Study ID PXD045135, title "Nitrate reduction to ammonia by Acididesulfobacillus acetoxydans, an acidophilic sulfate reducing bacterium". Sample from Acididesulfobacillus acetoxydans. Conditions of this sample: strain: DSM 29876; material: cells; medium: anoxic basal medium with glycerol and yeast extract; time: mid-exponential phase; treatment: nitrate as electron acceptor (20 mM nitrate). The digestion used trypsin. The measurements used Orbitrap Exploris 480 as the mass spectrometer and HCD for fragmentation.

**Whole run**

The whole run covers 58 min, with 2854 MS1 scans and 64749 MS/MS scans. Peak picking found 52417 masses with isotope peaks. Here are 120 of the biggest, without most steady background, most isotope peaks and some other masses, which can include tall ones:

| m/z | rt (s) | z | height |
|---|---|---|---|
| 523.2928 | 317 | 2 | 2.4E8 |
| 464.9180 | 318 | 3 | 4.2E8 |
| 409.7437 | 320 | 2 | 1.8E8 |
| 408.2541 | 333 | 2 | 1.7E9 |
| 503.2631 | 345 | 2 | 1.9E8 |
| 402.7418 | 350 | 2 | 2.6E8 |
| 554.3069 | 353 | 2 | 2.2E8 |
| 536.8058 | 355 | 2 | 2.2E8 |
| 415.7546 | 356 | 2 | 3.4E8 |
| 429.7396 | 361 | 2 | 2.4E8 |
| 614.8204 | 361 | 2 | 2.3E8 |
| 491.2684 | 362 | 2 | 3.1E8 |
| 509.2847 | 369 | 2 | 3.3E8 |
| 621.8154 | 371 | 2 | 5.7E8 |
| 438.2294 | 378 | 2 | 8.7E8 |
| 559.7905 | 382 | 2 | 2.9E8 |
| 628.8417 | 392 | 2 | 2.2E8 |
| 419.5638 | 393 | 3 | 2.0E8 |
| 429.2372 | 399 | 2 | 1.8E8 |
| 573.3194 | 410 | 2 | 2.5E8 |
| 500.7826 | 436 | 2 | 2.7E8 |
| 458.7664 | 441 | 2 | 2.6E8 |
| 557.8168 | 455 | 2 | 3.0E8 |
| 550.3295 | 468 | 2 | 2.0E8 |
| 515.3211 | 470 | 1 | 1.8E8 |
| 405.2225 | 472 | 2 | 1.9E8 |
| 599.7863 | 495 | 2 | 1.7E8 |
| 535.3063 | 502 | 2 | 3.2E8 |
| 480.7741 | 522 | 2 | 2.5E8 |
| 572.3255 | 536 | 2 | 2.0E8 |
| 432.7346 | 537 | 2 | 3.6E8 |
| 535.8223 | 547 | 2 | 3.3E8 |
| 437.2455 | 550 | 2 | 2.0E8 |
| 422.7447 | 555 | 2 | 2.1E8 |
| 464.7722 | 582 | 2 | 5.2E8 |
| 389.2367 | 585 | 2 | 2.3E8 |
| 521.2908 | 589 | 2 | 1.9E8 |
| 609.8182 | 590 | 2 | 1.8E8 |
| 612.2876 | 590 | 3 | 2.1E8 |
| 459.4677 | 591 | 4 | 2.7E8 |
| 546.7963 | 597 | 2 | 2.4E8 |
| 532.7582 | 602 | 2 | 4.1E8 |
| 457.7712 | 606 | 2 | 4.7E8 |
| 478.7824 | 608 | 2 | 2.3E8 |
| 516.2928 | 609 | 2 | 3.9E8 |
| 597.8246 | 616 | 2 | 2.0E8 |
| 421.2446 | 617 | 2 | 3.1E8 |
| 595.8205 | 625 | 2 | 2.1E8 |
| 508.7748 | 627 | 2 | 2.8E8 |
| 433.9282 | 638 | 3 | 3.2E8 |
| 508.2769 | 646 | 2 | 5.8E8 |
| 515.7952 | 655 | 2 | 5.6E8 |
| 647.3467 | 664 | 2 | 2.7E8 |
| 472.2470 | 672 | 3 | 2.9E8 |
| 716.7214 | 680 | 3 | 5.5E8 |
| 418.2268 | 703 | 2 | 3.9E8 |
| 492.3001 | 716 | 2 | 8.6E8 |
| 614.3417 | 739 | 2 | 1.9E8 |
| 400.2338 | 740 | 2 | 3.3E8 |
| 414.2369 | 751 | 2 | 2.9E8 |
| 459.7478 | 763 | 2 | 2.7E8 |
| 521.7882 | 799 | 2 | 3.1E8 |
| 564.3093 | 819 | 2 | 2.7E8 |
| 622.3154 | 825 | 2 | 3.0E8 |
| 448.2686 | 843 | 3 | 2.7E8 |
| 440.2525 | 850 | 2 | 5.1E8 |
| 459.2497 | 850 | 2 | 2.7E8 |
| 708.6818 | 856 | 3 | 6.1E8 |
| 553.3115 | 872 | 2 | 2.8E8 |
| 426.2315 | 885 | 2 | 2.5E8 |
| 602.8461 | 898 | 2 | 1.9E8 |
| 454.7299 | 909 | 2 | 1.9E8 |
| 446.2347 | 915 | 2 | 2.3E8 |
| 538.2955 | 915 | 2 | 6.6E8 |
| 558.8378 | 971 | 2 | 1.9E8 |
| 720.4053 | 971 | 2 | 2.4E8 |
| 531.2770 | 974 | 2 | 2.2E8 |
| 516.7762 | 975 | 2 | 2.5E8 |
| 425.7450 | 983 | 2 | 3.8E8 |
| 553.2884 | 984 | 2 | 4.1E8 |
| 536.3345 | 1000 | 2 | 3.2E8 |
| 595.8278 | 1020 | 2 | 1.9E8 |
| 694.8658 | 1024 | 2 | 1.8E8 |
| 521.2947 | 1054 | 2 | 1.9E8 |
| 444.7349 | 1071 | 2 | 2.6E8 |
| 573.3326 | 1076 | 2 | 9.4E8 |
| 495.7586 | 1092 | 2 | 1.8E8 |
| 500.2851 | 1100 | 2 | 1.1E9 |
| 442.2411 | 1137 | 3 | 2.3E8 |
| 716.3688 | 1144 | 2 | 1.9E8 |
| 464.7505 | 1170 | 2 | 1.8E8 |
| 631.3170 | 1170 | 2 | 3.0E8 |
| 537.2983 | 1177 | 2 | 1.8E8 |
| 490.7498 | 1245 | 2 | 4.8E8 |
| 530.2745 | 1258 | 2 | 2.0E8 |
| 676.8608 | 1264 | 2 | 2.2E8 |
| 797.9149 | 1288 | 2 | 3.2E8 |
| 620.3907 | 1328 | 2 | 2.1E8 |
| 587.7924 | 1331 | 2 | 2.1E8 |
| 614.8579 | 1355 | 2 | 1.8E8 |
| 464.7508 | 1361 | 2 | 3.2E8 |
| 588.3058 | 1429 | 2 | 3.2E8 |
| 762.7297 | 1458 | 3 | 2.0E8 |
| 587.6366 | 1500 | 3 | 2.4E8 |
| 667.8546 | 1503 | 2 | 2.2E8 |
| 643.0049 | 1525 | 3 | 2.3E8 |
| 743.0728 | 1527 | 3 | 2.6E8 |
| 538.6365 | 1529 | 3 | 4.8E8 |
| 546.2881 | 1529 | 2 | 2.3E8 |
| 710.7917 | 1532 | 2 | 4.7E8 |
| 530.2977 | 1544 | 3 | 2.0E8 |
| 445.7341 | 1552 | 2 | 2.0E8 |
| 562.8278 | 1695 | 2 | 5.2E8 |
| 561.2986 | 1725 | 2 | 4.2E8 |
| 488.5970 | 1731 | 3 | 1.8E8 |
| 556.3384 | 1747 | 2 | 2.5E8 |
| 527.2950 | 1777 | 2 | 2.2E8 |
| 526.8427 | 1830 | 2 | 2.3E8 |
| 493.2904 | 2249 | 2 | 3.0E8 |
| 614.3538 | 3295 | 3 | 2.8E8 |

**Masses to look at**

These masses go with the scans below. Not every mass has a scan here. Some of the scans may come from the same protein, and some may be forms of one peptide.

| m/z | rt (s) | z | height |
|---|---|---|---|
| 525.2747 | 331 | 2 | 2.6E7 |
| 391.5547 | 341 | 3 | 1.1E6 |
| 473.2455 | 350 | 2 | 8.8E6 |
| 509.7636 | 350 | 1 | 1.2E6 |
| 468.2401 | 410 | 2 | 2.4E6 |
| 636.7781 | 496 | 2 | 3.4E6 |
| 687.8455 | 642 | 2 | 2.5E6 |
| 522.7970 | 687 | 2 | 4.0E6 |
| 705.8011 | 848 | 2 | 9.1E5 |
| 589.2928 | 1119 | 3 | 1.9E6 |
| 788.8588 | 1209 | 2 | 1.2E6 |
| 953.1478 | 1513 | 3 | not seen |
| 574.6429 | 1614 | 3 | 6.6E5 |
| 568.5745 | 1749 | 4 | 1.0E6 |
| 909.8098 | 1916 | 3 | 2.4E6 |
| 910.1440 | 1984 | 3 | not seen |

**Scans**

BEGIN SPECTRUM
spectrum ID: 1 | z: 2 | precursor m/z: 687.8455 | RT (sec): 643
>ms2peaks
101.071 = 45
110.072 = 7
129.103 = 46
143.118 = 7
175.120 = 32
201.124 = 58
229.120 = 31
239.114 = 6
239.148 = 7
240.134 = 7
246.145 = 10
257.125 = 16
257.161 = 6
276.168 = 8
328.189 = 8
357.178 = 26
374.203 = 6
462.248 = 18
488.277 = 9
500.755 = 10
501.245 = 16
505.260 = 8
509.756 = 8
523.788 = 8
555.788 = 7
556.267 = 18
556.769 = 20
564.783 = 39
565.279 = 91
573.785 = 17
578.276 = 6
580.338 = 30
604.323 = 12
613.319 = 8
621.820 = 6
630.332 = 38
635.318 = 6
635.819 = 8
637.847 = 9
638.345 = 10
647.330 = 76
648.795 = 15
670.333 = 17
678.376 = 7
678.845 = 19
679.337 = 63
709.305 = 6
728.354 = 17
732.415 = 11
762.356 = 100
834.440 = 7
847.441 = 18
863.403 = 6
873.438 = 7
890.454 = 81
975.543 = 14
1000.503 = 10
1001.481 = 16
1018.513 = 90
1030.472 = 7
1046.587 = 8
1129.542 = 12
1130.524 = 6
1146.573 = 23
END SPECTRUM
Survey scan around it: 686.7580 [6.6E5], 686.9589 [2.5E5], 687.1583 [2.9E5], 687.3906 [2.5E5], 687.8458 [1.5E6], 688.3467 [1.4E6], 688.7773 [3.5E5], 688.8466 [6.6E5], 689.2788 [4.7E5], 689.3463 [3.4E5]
Peak annotations:
m/z 101.07: imm. Q
m/z 175.12: y1
m/z 201.12: a2
m/z 229.12: b2
m/z 257.13: internal QQ
m/z 257.16: internal QK
m/z 276.17: y2
m/z 357.18: b3
m/z 462.25: y3
m/z 500.76: y8-H2O²⁺
m/z 501.25: y8-NH3²⁺
m/z 509.76: y8²⁺
m/z 564.78: y9-H2O²⁺
m/z 565.28: y9-NH3²⁺
m/z 573.79: y9²⁺
m/z 621.82: y10-NH3²⁺
m/z 630.33: y10²⁺
m/z 647.33: y5
m/z 678.85: p-H2O²⁺
m/z 679.34: p-NH3²⁺
m/z 728.35: b6
m/z 762.36: y6
m/z 890.45: y7
m/z 1000.50: y8-H2O
m/z 1001.48: y8-NH3
m/z 1018.51: y8
m/z 1129.54: y9-NH3
m/z 1146.57: y9
Assignment: DLQQKDGQWTR (secure, 99%)
Source protein: Fumarylacetoacetate (FAA) hydrolase family (DEACI_1397, A0A8S0W7S2)

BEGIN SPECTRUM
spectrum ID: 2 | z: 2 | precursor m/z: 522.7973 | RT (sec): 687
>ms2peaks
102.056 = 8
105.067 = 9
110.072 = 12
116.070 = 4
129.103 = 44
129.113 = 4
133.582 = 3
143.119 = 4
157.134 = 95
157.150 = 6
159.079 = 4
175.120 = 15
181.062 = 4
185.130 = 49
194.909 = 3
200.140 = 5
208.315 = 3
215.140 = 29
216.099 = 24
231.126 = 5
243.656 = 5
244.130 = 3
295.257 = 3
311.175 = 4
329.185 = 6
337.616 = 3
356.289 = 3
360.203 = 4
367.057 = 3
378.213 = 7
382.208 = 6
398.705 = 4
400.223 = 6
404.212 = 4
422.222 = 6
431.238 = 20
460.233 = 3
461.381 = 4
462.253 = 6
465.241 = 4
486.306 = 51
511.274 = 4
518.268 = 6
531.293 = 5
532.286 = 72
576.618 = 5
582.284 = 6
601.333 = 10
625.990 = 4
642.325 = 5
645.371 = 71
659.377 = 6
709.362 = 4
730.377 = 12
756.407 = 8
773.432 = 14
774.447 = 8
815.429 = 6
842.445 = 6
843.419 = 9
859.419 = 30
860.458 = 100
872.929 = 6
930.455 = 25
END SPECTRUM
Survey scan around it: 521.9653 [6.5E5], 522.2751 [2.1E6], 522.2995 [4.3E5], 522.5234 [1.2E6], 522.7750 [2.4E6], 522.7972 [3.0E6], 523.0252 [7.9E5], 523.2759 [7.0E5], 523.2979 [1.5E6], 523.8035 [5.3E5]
Peak annotations:
m/z 129.11: imm. R
m/z 157.13: a2
m/z 175.12: y1
m/z 185.13: b2
m/z 215.14: internal LT
m/z 216.10: internal SQ
m/z 311.18: internal ISQ-H2O
m/z 329.19: internal ISQ
m/z 360.20: y3
m/z 378.21: y7-H2O²⁺
m/z 382.21: b4-H2O
m/z 400.22: b4
m/z 422.22: y8-NH3²⁺
m/z 431.24: y4
m/z 532.29: y5
m/z 645.37: y6
m/z 756.41: y7-NH3
m/z 773.43: y7
m/z 842.45: y8-H2O
m/z 860.46: y8
Assignment: AISQLTANAR (secure, 99%)
Source protein: AsnC-type helix-turn-helix domain protein (DEACI_1877, A0A8S0WNC4)
Apparently also in the isolation window: LAEEDPTIR (2+, m/z 522.27): y4 486.31, y5 601.33, y6 730.38, y7 859.42, y8 930.46

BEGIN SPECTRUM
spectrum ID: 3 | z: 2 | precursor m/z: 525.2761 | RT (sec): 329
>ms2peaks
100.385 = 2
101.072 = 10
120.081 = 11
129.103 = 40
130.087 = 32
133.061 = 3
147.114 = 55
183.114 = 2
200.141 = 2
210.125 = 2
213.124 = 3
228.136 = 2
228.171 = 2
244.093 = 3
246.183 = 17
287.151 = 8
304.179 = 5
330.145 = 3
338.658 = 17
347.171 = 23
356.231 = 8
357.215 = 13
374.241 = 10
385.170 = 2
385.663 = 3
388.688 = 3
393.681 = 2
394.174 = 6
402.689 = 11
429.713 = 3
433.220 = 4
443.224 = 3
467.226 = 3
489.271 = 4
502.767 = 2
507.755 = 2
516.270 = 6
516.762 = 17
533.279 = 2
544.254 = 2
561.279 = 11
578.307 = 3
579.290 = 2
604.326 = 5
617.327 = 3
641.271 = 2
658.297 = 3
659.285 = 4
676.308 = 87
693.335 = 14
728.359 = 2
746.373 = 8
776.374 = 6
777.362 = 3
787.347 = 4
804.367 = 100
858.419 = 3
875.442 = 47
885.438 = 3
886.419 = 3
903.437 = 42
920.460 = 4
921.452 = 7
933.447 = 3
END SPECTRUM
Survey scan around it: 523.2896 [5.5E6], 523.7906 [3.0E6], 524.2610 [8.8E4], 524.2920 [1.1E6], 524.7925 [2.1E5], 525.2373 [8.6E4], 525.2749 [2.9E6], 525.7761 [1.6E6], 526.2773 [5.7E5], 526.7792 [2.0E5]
Peak annotations:
m/z 101.07: imm. Q
m/z 120.08: imm. F
m/z 129.10: y1-H2O
m/z 130.09: y1-NH3
m/z 147.11: y1
m/z 200.14: internal QV-CO
m/z 228.14: internal QV
m/z 228.17: y2-H2O
m/z 244.09: internal QD
m/z 246.18: y2
m/z 287.15: b2-NH3
m/z 304.18: b2
m/z 330.15: b5-NH3²⁺
m/z 338.66: b5²⁺
m/z 356.23: y3-H2O
m/z 357.22: y3-NH3
m/z 374.24: y3
m/z 393.68: b6-H2O²⁺
m/z 394.17: b6-NH3²⁺
m/z 402.69: b6²⁺
m/z 433.22: b3
m/z 443.22: y7-NH3²⁺
m/z 489.27: y4
m/z 516.27: p-H2O²⁺
m/z 516.76: p-NH3²⁺
m/z 544.25: b4-NH3
m/z 561.28: b4
m/z 617.33: y5
m/z 658.30: b5-H2O
m/z 659.29: b5-NH3
m/z 676.31: b5
m/z 728.36: y6-H2O
m/z 746.37: y6
m/z 776.37: a6
m/z 787.35: b6-NH3
m/z 804.37: b6
m/z 875.44: a7
m/z 886.42: b7-NH3
m/z 903.44: b7
Assignment: FREQDQVK (secure, 99%)
Source protein: Fumarylacetoacetate (FAA) hydrolase family (DEACI_1397, A0A8S0W7S2)

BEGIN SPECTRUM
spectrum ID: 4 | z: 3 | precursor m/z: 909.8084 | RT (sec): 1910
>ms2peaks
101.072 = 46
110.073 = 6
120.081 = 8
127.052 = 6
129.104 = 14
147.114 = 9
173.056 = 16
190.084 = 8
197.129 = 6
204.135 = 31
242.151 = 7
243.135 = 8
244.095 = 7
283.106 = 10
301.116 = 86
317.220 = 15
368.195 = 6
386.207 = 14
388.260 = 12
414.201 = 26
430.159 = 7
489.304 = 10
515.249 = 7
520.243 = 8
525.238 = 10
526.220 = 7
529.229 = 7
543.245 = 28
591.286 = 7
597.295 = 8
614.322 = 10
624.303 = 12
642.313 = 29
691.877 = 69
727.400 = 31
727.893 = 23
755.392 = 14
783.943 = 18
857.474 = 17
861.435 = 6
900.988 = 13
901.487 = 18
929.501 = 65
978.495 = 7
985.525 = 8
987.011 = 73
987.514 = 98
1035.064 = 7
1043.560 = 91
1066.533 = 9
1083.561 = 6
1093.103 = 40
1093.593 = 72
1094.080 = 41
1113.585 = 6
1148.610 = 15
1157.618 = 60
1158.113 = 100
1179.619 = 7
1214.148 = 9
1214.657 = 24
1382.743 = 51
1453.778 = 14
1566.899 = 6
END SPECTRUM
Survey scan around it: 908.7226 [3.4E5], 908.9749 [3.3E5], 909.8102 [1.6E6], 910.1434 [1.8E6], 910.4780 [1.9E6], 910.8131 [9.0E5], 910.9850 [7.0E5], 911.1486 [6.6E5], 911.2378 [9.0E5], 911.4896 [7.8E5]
Peak annotations:
m/z 101.07: imm. Q
m/z 120.08: imm. F
m/z 129.10: y1-H2O
m/z 147.11: y1
m/z 173.06: b2
m/z 204.14: y2
m/z 242.15: internal QI
m/z 243.14: internal IE
m/z 244.10: internal DQ
m/z 283.11: b3-H2O
m/z 301.12: b3
m/z 317.22: y3
m/z 386.21: a4
m/z 388.26: y4
m/z 414.20: b4
m/z 489.30: y5
m/z 515.25: a5
m/z 525.24: b5-H2O
m/z 526.22: b5-NH3
m/z 543.25: b5
m/z 614.32: a6
m/z 624.30: b6-H2O
m/z 642.31: b6
m/z 691.88: y14²⁺
m/z 727.40: y15²⁺
m/z 755.39: b7
m/z 783.94: y16²⁺
m/z 857.47: y17²⁺
m/z 900.99: y18²⁺
m/z 901.49: y18²⁺ M+1
m/z 929.50: y19²⁺
m/z 978.50: y20-NH3²⁺
m/z 985.53: y10
m/z 987.01: y20²⁺
m/z 987.51: y20²⁺ M+1
m/z 1043.56: y21²⁺
m/z 1093.10: y22²⁺
m/z 1148.61: y23-H2O²⁺
m/z 1157.62: y23²⁺
m/z 1158.11: y23²⁺ M+1
m/z 1214.15: y24²⁺
m/z 1214.66: y24²⁺ M+1
m/z 1382.74: y14
m/z 1453.78: y15
Assignment: GDQIEVLDGSFLAPGSRPNGEVTALGK (secure, 99%)
Source protein: Fumarylacetoacetate (FAA) hydrolase family (DEACI_1397, A0A8S0W7S2)

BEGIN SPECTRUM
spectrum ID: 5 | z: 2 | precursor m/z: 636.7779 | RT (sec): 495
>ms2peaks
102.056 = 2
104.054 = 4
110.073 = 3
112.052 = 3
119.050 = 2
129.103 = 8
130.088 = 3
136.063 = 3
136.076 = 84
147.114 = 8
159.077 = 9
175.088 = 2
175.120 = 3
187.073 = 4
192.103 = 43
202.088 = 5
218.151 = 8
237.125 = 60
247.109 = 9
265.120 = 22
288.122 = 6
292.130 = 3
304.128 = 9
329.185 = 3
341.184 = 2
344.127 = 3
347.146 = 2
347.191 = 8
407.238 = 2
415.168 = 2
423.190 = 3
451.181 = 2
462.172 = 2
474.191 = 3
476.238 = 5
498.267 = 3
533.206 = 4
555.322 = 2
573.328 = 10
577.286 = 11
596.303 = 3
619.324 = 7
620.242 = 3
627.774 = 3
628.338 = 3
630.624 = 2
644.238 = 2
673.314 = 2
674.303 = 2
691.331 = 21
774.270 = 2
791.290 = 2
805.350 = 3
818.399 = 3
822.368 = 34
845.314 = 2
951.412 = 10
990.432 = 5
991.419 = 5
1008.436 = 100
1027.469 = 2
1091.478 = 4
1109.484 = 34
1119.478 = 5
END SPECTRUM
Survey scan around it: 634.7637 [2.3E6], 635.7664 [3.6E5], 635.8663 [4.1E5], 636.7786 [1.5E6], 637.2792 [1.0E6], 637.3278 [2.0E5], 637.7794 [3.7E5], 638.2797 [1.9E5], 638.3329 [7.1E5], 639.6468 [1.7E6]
Peak annotations:
m/z 102.06: imm. E
m/z 104.05: imm. M
m/z 129.10: y1-H2O
m/z 130.09: y1-NH3
m/z 136.08: imm. Y
m/z 147.11: y1
m/z 159.08: internal TG
m/z 187.07: internal GE
m/z 218.15: y2
m/z 237.13: a2
m/z 247.11: b2-H2O
m/z 265.12: b2
m/z 288.12: internal TGE
m/z 304.13: b3-H2O
m/z 329.19: y3-H2O
m/z 347.19: y3
m/z 423.19: a4
m/z 451.18: b4
m/z 476.24: y4
m/z 577.29: y5
m/z 627.77: p-H2O²⁺
m/z 673.31: y6-H2O
m/z 674.30: y6-NH3
m/z 691.33: y6
m/z 805.35: y7-NH3
m/z 822.37: y7
m/z 951.41: y8
m/z 990.43: y9-H2O
m/z 1008.44: y9
m/z 1091.48: y10-H2O
m/z 1109.48: y10
Assignment: YTGEMNTEEAK (secure, 99%)
Source protein: Mycofactocin maturase MftC (DEACI_2419, A0A8S0WYZ7)

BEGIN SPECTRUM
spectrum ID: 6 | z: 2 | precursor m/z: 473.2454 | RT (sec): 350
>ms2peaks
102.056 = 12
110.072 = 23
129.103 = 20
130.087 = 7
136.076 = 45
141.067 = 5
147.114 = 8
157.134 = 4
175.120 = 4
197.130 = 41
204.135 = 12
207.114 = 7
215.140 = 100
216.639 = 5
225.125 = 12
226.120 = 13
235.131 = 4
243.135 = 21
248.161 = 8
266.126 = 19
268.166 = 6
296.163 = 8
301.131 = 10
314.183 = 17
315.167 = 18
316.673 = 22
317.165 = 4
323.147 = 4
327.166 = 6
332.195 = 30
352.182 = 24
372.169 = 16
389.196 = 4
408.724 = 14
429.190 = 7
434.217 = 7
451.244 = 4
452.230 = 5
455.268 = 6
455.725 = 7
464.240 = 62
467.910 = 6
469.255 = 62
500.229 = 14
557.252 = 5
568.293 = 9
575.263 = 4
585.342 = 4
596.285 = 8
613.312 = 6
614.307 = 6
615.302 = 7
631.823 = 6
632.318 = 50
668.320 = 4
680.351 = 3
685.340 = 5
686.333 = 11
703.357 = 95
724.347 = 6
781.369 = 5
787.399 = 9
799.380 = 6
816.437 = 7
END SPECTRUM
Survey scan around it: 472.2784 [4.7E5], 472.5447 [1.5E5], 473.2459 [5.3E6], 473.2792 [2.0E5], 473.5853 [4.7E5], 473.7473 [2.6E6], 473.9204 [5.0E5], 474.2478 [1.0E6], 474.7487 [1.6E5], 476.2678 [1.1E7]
Peak annotations:
m/z 102.06: a1
m/z 110.07: imm. H
m/z 129.10: y1-H2O
m/z 130.09: y1-NH3
m/z 136.08: imm. Y
m/z 147.11: y1
m/z 204.14: y2
m/z 215.14: a2
m/z 225.13: b2-H2O
m/z 235.13: y4²⁺
m/z 243.14: b2
m/z 266.13: internal HQ
m/z 296.16: b3-H2O
m/z 301.13: internal YH
m/z 314.18: y3-H2O
m/z 315.17: y3-NH3
m/z 323.15: internal HQG
m/z 332.20: y3
m/z 352.18: y6²⁺
m/z 372.17: internal AYH
m/z 408.72: y7²⁺
m/z 429.19: internal YHQ
m/z 451.24: y4-H2O
m/z 452.23: y4-NH3
m/z 464.24: p-H2O²⁺
m/z 469.26: y4
m/z 500.23: internal AYHQ
m/z 596.29: b5-H2O
m/z 632.32: y5
m/z 686.33: y6-NH3
m/z 703.36: y6
m/z 724.35: b6-H2O
m/z 781.37: b7-H2O
m/z 799.38: b7
m/z 816.44: y7
Assignment: ELAYHQGK (secure, 99%)
Source protein: Peptide chain release factor 2 (prfB, A0A8S0Y1N3)

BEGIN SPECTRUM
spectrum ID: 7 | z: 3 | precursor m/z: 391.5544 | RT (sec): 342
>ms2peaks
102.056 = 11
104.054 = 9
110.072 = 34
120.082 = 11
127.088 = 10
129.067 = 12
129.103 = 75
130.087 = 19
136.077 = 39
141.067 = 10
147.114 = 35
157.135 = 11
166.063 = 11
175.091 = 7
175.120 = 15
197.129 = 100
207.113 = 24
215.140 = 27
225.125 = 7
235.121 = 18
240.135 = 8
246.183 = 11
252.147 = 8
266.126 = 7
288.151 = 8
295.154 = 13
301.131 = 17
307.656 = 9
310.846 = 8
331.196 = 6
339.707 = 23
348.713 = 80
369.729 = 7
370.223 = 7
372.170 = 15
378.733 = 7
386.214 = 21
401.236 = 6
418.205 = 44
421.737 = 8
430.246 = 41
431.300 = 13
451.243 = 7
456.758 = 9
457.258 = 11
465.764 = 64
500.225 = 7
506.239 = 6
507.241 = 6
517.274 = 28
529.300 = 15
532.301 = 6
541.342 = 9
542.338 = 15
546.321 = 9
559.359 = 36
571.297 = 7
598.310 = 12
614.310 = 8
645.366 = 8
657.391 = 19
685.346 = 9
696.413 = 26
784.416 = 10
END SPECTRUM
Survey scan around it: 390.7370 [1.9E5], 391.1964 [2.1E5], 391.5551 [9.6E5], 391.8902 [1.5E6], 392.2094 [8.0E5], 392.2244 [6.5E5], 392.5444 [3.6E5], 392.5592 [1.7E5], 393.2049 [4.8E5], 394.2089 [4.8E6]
Compared with scan 6, the neutral mass is about 227.17 Da heavier. Recurring here: that scan's y1. Shifted by that mass, divided by the ion's charge: scan 6's y2 to 431.30 (y4 here), y3 to 559.36 (y5 here), y4 to 696.41 (y6 here), y4²⁺ to 348.71 (y6²⁺ here), y6²⁺ to 465.76 (y8²⁺ here).
Peak annotations:
m/z 102.06: a1
m/z 110.07: imm. H
m/z 129.10: y1-H2O
m/z 130.09: y1-NH3
m/z 136.08: imm. Y
m/z 147.11: y1
m/z 215.14: a2
m/z 225.13: b2-H2O
m/z 246.18: y2
m/z 266.13: internal HQ
m/z 301.13: internal YH
m/z 310.85: y8³⁺
m/z 348.71: y6²⁺
m/z 372.17: internal AYH
m/z 430.25: y7²⁺
m/z 431.30: y4
m/z 451.24: internal HQGK
m/z 465.76: y8²⁺
m/z 500.23: internal AYHQ
m/z 542.34: y5-NH3
m/z 559.36: y5
m/z 696.41: y6
Assignment: ELAYHQGKVK (secure, 99%)
Source protein: Peptide chain release factor 2 (prfB, A0A8S0Y1N3)

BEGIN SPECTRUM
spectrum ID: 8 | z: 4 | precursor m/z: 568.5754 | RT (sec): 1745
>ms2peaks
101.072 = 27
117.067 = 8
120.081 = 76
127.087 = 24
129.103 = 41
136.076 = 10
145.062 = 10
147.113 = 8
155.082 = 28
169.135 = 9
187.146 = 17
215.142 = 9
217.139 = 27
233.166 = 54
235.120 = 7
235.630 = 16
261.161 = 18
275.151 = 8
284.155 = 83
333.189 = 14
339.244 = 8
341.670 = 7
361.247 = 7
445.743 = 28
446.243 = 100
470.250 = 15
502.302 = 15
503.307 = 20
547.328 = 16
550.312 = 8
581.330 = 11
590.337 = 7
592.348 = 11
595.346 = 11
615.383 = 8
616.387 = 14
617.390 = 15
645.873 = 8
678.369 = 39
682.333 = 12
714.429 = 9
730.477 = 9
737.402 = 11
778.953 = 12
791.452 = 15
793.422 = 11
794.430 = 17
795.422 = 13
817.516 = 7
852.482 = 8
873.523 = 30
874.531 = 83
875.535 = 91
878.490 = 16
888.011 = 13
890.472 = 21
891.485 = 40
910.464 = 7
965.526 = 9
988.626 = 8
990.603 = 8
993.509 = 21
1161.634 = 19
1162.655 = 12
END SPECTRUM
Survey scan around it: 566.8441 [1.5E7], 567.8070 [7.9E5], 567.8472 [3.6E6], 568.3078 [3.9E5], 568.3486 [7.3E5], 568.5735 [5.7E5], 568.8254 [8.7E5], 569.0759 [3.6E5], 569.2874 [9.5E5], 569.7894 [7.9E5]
Peak annotations:
m/z 101.07: imm. Q
m/z 120.08: imm. F
m/z 127.09: a2
m/z 155.08: b2
m/z 187.15: internal TL-CO
m/z 215.14: internal TL
m/z 235.12: internal PH
m/z 235.63: y4²⁺
m/z 275.15: y5-H2O²⁺
m/z 284.16: y5²⁺
m/z 333.19: y3
m/z 339.24: internal PLK
m/z 341.67: y6²⁺
m/z 445.74: y8-H2O²⁺
m/z 446.24: y8-NH3²⁺
m/z 470.25: y4
m/z 550.31: b6-H2O
m/z 581.33: y11²⁺
m/z 592.35: y17³⁺
m/z 595.35: b12-H2O²⁺
m/z 682.33: y6
m/z 778.95: y15²⁺
m/z 795.42: y7
m/z 852.48: y16²⁺
m/z 888.01: y17²⁺
m/z 891.49: y8-NH3
m/z 965.53: y9
m/z 1161.63: y11
Assignment: GPQTLAFGPLKPVGLIDPHTGR (secure, 99%)
Source protein: Methylenetetrahydrofolate--tRNA-(uracil-5-)-methyltransferase TrmFO (trmFO, A0A8S0X6I7)
Apparently also in the isolation window: GSDSIMWTLK (2+, m/z 569.29): b2 145.06, y1 147.11, y3 361.25, y4 547.33, y5 678.37, y6 791.45, y7 878.49, y8 993.51

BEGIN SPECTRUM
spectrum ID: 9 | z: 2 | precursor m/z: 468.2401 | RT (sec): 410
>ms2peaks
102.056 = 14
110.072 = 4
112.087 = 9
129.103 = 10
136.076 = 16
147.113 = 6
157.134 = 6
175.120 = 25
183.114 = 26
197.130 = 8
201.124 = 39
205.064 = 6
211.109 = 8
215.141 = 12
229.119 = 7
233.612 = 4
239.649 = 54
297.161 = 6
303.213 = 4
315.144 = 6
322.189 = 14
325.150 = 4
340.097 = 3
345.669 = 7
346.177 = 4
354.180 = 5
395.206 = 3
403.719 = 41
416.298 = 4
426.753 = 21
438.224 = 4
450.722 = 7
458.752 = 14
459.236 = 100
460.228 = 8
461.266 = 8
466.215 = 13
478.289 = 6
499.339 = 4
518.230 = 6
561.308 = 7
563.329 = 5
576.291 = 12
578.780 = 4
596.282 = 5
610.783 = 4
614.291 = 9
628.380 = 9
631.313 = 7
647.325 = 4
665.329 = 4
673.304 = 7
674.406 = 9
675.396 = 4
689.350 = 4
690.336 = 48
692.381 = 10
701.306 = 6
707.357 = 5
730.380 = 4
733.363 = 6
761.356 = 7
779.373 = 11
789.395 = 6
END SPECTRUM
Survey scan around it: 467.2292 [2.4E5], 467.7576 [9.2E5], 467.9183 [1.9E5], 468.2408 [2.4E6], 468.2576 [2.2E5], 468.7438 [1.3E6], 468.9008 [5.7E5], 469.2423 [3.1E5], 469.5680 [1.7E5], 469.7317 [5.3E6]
Peak annotations:
m/z 102.06: a1
m/z 112.09: imm. R-NH3
m/z 175.12: y1
m/z 201.12: a2
m/z 211.11: b2-H2O
m/z 229.12: b2
m/z 297.16: y4²⁺
m/z 322.19: y2
m/z 325.15: b3-H2O
m/z 345.67: y5-NH3²⁺
m/z 354.18: y5²⁺
m/z 395.21: y6-NH3²⁺
m/z 403.72: y6²⁺
m/z 459.24: p-H2O²⁺
m/z 461.27: y3-NH3
m/z 478.29: y3
m/z 576.29: y4-NH3
m/z 596.28: b5-H2O
m/z 614.29: b5
m/z 689.35: y5-H2O
m/z 690.34: y5-NH3
m/z 707.36: y5
m/z 733.36: a6
m/z 761.36: b6
m/z 789.40: y6-NH3
Assignment: EVNDRFR (secure, 99%)
Source protein: Mycofactocin maturase MftC (DEACI_2419, A0A8S0WYZ7)

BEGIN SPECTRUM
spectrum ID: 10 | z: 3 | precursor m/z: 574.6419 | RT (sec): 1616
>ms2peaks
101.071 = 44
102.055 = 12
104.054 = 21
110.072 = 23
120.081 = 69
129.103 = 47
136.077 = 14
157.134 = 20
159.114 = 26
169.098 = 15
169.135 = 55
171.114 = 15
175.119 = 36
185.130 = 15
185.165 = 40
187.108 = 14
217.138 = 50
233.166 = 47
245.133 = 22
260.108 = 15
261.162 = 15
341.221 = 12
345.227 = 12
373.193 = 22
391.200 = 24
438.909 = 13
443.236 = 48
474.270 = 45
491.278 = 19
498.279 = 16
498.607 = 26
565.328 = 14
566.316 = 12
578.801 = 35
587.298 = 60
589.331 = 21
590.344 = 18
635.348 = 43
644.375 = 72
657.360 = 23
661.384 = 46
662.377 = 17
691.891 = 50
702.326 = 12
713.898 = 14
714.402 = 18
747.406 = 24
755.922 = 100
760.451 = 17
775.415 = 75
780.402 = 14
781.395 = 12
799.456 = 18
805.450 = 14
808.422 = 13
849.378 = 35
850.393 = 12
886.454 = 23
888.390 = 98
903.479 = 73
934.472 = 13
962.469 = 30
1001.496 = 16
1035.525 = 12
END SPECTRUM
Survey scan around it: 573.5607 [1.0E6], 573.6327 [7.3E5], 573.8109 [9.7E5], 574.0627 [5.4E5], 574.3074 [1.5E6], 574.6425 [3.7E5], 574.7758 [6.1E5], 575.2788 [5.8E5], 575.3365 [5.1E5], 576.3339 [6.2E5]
Peak annotations:
m/z 102.06: imm. E
m/z 104.05: imm. M
m/z 129.10: y1-H2O
m/z 136.08: imm. Y
m/z 491.28: y4
m/z 590.34: y5
m/z 661.38: y6
m/z 702.33: b6-H2O
m/z 760.45: y7
m/z 849.38: b7
m/z 934.47: a8
m/z 962.47: b8
Assignment: RVDYEGELVAVMGRK (probable, 90%)
Source protein: Fumarylacetoacetate (FAA) hydrolase family (DEACI_1397, A0A8S0W7S2)
Apparently also in the isolation window: LMQMAVELGR (2+, m/z 574.31): y1 175.12, b2 245.13, y3 345.23, b3 373.19, y4 474.27, y6 644.38, y7 775.42, y8 903.48

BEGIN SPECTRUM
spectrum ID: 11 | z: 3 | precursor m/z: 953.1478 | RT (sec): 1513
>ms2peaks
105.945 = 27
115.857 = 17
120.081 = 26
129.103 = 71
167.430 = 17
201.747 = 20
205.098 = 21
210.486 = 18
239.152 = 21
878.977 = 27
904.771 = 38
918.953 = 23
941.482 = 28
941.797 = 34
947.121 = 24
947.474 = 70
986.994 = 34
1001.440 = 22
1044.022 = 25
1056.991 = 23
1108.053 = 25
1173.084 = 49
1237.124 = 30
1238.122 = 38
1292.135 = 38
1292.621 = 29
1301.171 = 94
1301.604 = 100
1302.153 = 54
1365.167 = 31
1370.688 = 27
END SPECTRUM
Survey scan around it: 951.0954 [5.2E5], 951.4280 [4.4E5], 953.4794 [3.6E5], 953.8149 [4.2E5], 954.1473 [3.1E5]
Peak annotations:
m/z 239.15: b2-H2O
m/z 947.12: p-H2O³⁺
m/z 947.47: p-NH3³⁺
m/z 986.99: y17²⁺
m/z 1108.05: y19²⁺
m/z 1237.12: y21²⁺
m/z 1292.14: y22-H2O²⁺
m/z 1292.62: y22-NH3²⁺
m/z 1365.17: y23²⁺
m/z 1370.69: b11
Assignment: KQQEEEISEIRGEQQDIAWGSQIR (uncertain, 60%)
Source protein: Peptide chain release factor 2 (prfB, A0A8S0Y1N3), if the peptide is right

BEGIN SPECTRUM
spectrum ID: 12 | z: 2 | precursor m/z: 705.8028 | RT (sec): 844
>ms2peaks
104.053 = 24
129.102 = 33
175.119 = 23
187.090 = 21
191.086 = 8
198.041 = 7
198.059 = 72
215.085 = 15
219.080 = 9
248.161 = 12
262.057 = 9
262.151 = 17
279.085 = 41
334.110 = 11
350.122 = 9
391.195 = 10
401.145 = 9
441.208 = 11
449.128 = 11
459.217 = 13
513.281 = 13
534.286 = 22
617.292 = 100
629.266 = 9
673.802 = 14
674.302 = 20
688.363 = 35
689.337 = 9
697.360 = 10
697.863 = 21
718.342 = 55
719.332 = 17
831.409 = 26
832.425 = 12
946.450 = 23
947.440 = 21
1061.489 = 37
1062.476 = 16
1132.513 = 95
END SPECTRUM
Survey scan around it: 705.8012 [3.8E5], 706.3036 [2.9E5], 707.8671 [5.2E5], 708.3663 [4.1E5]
Peak annotations:
m/z 104.05: imm. M
m/z 175.12: y1
m/z 191.09: internal M[+15.9949]A-CO
m/z 215.09: b2-CH4SO
m/z 219.08: internal M[+15.9949]A
m/z 262.15: y2
m/z 279.09: b2
m/z 334.11: internal M[+15.9949]AD
m/z 350.12: b3
m/z 391.20: y3
m/z 617.29: y5
m/z 629.27: b6-CH4SO
m/z 673.80: p-CH4SO²⁺
m/z 674.30: p-CH4SO²⁺ M+1
m/z 718.34: y6
m/z 831.41: y7
m/z 946.45: y8
m/z 1061.49: y9
m/z 1132.51: y10
Assignment: MM[+15.9949]ADDLTPEESR (favoured, 70%); M[+15.9949]MADDLTPEESR (outside chance, 25%)
Too few site-determining ions to place the modification firmly.
Source protein: Mycofactocin maturase MftC (DEACI_2419, A0A8S0WYZ7)

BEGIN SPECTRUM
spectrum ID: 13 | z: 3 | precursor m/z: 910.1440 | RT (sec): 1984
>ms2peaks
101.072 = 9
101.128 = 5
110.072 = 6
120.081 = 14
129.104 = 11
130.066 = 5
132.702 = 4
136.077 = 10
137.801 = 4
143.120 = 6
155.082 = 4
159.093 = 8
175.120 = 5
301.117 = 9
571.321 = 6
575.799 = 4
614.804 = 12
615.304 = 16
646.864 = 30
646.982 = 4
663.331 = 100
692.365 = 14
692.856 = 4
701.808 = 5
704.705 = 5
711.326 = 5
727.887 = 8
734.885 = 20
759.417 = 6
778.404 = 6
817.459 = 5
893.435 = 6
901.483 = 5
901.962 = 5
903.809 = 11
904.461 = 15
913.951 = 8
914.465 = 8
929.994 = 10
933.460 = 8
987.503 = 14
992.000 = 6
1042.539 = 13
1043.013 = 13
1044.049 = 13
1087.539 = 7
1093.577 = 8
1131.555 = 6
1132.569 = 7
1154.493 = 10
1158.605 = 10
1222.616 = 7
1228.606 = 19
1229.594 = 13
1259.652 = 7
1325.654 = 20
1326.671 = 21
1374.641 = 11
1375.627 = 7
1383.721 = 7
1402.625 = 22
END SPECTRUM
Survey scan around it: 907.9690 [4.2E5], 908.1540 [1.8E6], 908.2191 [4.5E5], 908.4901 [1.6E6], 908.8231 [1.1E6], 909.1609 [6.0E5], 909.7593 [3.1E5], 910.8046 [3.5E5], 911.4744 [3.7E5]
Relative to scan 4, this peptide measures about 1.01 Da heavier. Recurring here: that scan's b3. Shifted by that mass, divided by the ion's charge: that scan's y14 to 1383.72, y14²⁺ to 692.37, y15²⁺ to 727.89, y18²⁺ to 901.48, y19²⁺ to 929.99.
Peak annotations:
m/z 101.07: imm. Q
m/z 120.08: imm. F
m/z 129.10: y1-H2O
m/z 301.12: b3
m/z 692.37: y14²⁺
m/z 727.89: y15²⁺
m/z 901.48: y18²⁺
m/z 904.46: p-NH3³⁺
m/z 929.99: y19²⁺
m/z 987.50: y20²⁺
m/z 1044.05: y21²⁺
m/z 1093.58: y22²⁺
m/z 1383.72: y14
Assignment: GDQIEVLDGSFLAPGSRPN[+0.9840]GEVTALGK (uncertain, 60%)
Source protein: Fumarylacetoacetate (FAA) hydrolase family (DEACI_1397, A0A8S0W7S2), if the peptide is right

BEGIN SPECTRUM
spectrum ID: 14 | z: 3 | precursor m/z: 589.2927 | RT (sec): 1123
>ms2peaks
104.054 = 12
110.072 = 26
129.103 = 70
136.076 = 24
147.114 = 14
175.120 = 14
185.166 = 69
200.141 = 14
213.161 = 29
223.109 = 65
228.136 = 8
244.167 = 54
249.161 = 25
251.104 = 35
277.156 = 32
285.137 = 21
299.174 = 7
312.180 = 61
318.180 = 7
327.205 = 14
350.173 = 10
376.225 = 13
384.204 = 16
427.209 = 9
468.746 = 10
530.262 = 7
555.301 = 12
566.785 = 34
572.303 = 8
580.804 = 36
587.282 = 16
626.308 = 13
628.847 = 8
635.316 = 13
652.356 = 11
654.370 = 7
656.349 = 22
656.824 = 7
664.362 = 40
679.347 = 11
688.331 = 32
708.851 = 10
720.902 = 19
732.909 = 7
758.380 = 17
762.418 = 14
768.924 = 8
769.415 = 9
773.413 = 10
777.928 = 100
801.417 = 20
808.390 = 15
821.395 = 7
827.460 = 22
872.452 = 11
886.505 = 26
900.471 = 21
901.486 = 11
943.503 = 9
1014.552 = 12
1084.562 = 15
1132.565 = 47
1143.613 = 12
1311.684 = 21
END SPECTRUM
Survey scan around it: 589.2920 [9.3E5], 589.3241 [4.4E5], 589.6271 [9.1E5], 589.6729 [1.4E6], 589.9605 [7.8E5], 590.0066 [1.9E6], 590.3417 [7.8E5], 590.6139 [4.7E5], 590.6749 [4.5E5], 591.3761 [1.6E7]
Peak annotations:
m/z 104.05: imm. M
m/z 110.07: imm. H
m/z 136.08: imm. Y
m/z 175.12: y1
m/z 223.11: a2
m/z 251.10: b2
m/z 312.18: y2
m/z 350.17: b3
m/z 384.20: y6-H2O²⁺
m/z 427.21: y3
m/z 555.30: y4
m/z 566.79: y9²⁺
m/z 626.31: y10-H2O²⁺
m/z 635.32: y10²⁺
m/z 654.37: y5
m/z 708.85: y11²⁺
m/z 758.38: y12²⁺
m/z 872.45: y7
m/z 1132.57: y9
Assignment: SYVFHPYSMVKDHR (secure, 99%)
Source protein: Peptide chain release factor 2 (prfB, A0A8S0Y1N3)

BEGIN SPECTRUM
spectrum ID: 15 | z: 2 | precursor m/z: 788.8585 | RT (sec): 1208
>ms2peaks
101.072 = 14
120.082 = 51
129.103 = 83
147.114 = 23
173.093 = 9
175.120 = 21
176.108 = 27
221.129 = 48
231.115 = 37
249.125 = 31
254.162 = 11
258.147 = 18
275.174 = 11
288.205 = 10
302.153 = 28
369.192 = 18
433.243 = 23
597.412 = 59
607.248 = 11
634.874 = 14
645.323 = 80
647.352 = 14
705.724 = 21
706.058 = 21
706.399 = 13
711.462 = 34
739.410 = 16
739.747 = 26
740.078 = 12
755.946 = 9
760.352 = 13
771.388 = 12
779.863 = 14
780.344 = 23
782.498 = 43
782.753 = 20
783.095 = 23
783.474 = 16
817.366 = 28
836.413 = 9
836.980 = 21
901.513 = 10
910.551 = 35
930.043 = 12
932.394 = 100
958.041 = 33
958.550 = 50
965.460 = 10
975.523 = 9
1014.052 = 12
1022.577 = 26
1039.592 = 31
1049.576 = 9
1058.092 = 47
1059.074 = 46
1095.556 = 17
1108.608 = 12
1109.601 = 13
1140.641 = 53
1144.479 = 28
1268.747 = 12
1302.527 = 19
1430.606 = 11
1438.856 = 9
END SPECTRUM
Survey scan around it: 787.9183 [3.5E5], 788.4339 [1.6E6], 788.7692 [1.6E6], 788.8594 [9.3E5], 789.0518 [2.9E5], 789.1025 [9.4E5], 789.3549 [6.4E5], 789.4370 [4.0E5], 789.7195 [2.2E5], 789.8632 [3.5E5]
Peak annotations:
m/z 101.07: imm. Q
m/z 120.08: imm. F
m/z 129.10: y1-H2O
m/z 147.11: y1
m/z 254.16: b2
m/z 258.15: y2-NH3
m/z 275.17: y2
m/z 369.19: b3
m/z 433.24: y4
m/z 607.25: b10-H2O²⁺
m/z 645.32: y6
m/z 760.35: y7
m/z 780.34: p-NH3²⁺
m/z 817.37: b6
m/z 932.39: b7
m/z 1144.48: b9
m/z 1430.61: b12
Assignment: RPDFWDDPDSAQK (secure, 99%)
Source protein: Peptide chain release factor 2 (prfB, A0A8S0Y1N3)
Apparently also in the isolation window: FTAEGGKYAGLKTEQANPVILR (3+, m/z 788.43): y1 175.12, b2 249.13, y2 288.21, y5 597.41, y7 782.50, y8 910.55, y9 1039.59, b11 1095.56, y10 1140.64, y11 1268.75, y13 1438.86

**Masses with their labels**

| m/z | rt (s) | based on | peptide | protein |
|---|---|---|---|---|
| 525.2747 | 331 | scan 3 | FREQDQVK | Fumarylacetoacetate (FAA) hydrolase family (A0A8S0W7S2) |
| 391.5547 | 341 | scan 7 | ELAYHQGKVK | prfB |
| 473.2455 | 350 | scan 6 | ELAYHQGK | prfB |
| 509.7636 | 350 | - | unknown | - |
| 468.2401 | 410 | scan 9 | EVNDRFR | Mycofactocin maturase MftC (A0A8S0WYZ7) |
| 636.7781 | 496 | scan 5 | YTGEMNTEEAK | Mycofactocin maturase MftC (A0A8S0WYZ7) |
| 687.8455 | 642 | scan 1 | DLQQKDGQWTR | Fumarylacetoacetate (FAA) hydrolase family (A0A8S0W7S2) |
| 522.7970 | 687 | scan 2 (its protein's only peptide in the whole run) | AISQLTANAR | AsnC-type helix-turn-helix domain protein (A0A8S0WNC4) (rests on one peptide) |
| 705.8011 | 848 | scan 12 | MM[+15.9949]ADDLTPEESR (site uncertain) | Mycofactocin maturase MftC (A0A8S0WYZ7) |
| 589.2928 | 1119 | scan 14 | SYVFHPYSMVKDHR | prfB |
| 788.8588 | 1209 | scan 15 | RPDFWDDPDSAQK | prfB |
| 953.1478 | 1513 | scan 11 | KQQEEEISEIRGEQQDIAWGSQIR (uncertain) | prfB, if the peptide is right |
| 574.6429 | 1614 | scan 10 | RVDYEGELVAVMGRK | Fumarylacetoacetate (FAA) hydrolase family (A0A8S0W7S2) |
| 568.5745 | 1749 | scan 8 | GPQTLAFGPLKPVGLIDPHTGR | trmFO |
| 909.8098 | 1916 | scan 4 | GDQIEVLDGSFLAPGSRPNGEVTALGK | Fumarylacetoacetate (FAA) hydrolase family (A0A8S0W7S2) |
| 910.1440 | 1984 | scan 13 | GDQIEVLDGSFLAPGSRPN[+0.9840]GEVTALGK (uncertain) | Fumarylacetoacetate (FAA) hydrolase family (A0A8S0W7S2), if the peptide is right |

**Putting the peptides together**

- Scans 1, 3, 4 and 10: 4 peptides of Fumarylacetoacetate (FAA) hydrolase family (DEACI_1397, A0A8S0W7S2). These scans cover residues 6-13, 19-45, 104-118 and 144-154 of its 251 residues. Scan 13 may belong here too.
- Scans 5, 9 and 12: 3 peptides of Mycofactocin maturase MftC (DEACI_2419, A0A8S0WYZ7). These scans cover residues 63-73, 148-154 and 220-231 of its 399 residues.
- Scans 6, 7, 14 and 15: 4 peptides of Peptide chain release factor 2 (prfB, A0A8S0Y1N3). These scans cover residues 7-19, 23-32 and 289-302 of its 333 residues. Scan 11 may belong here too.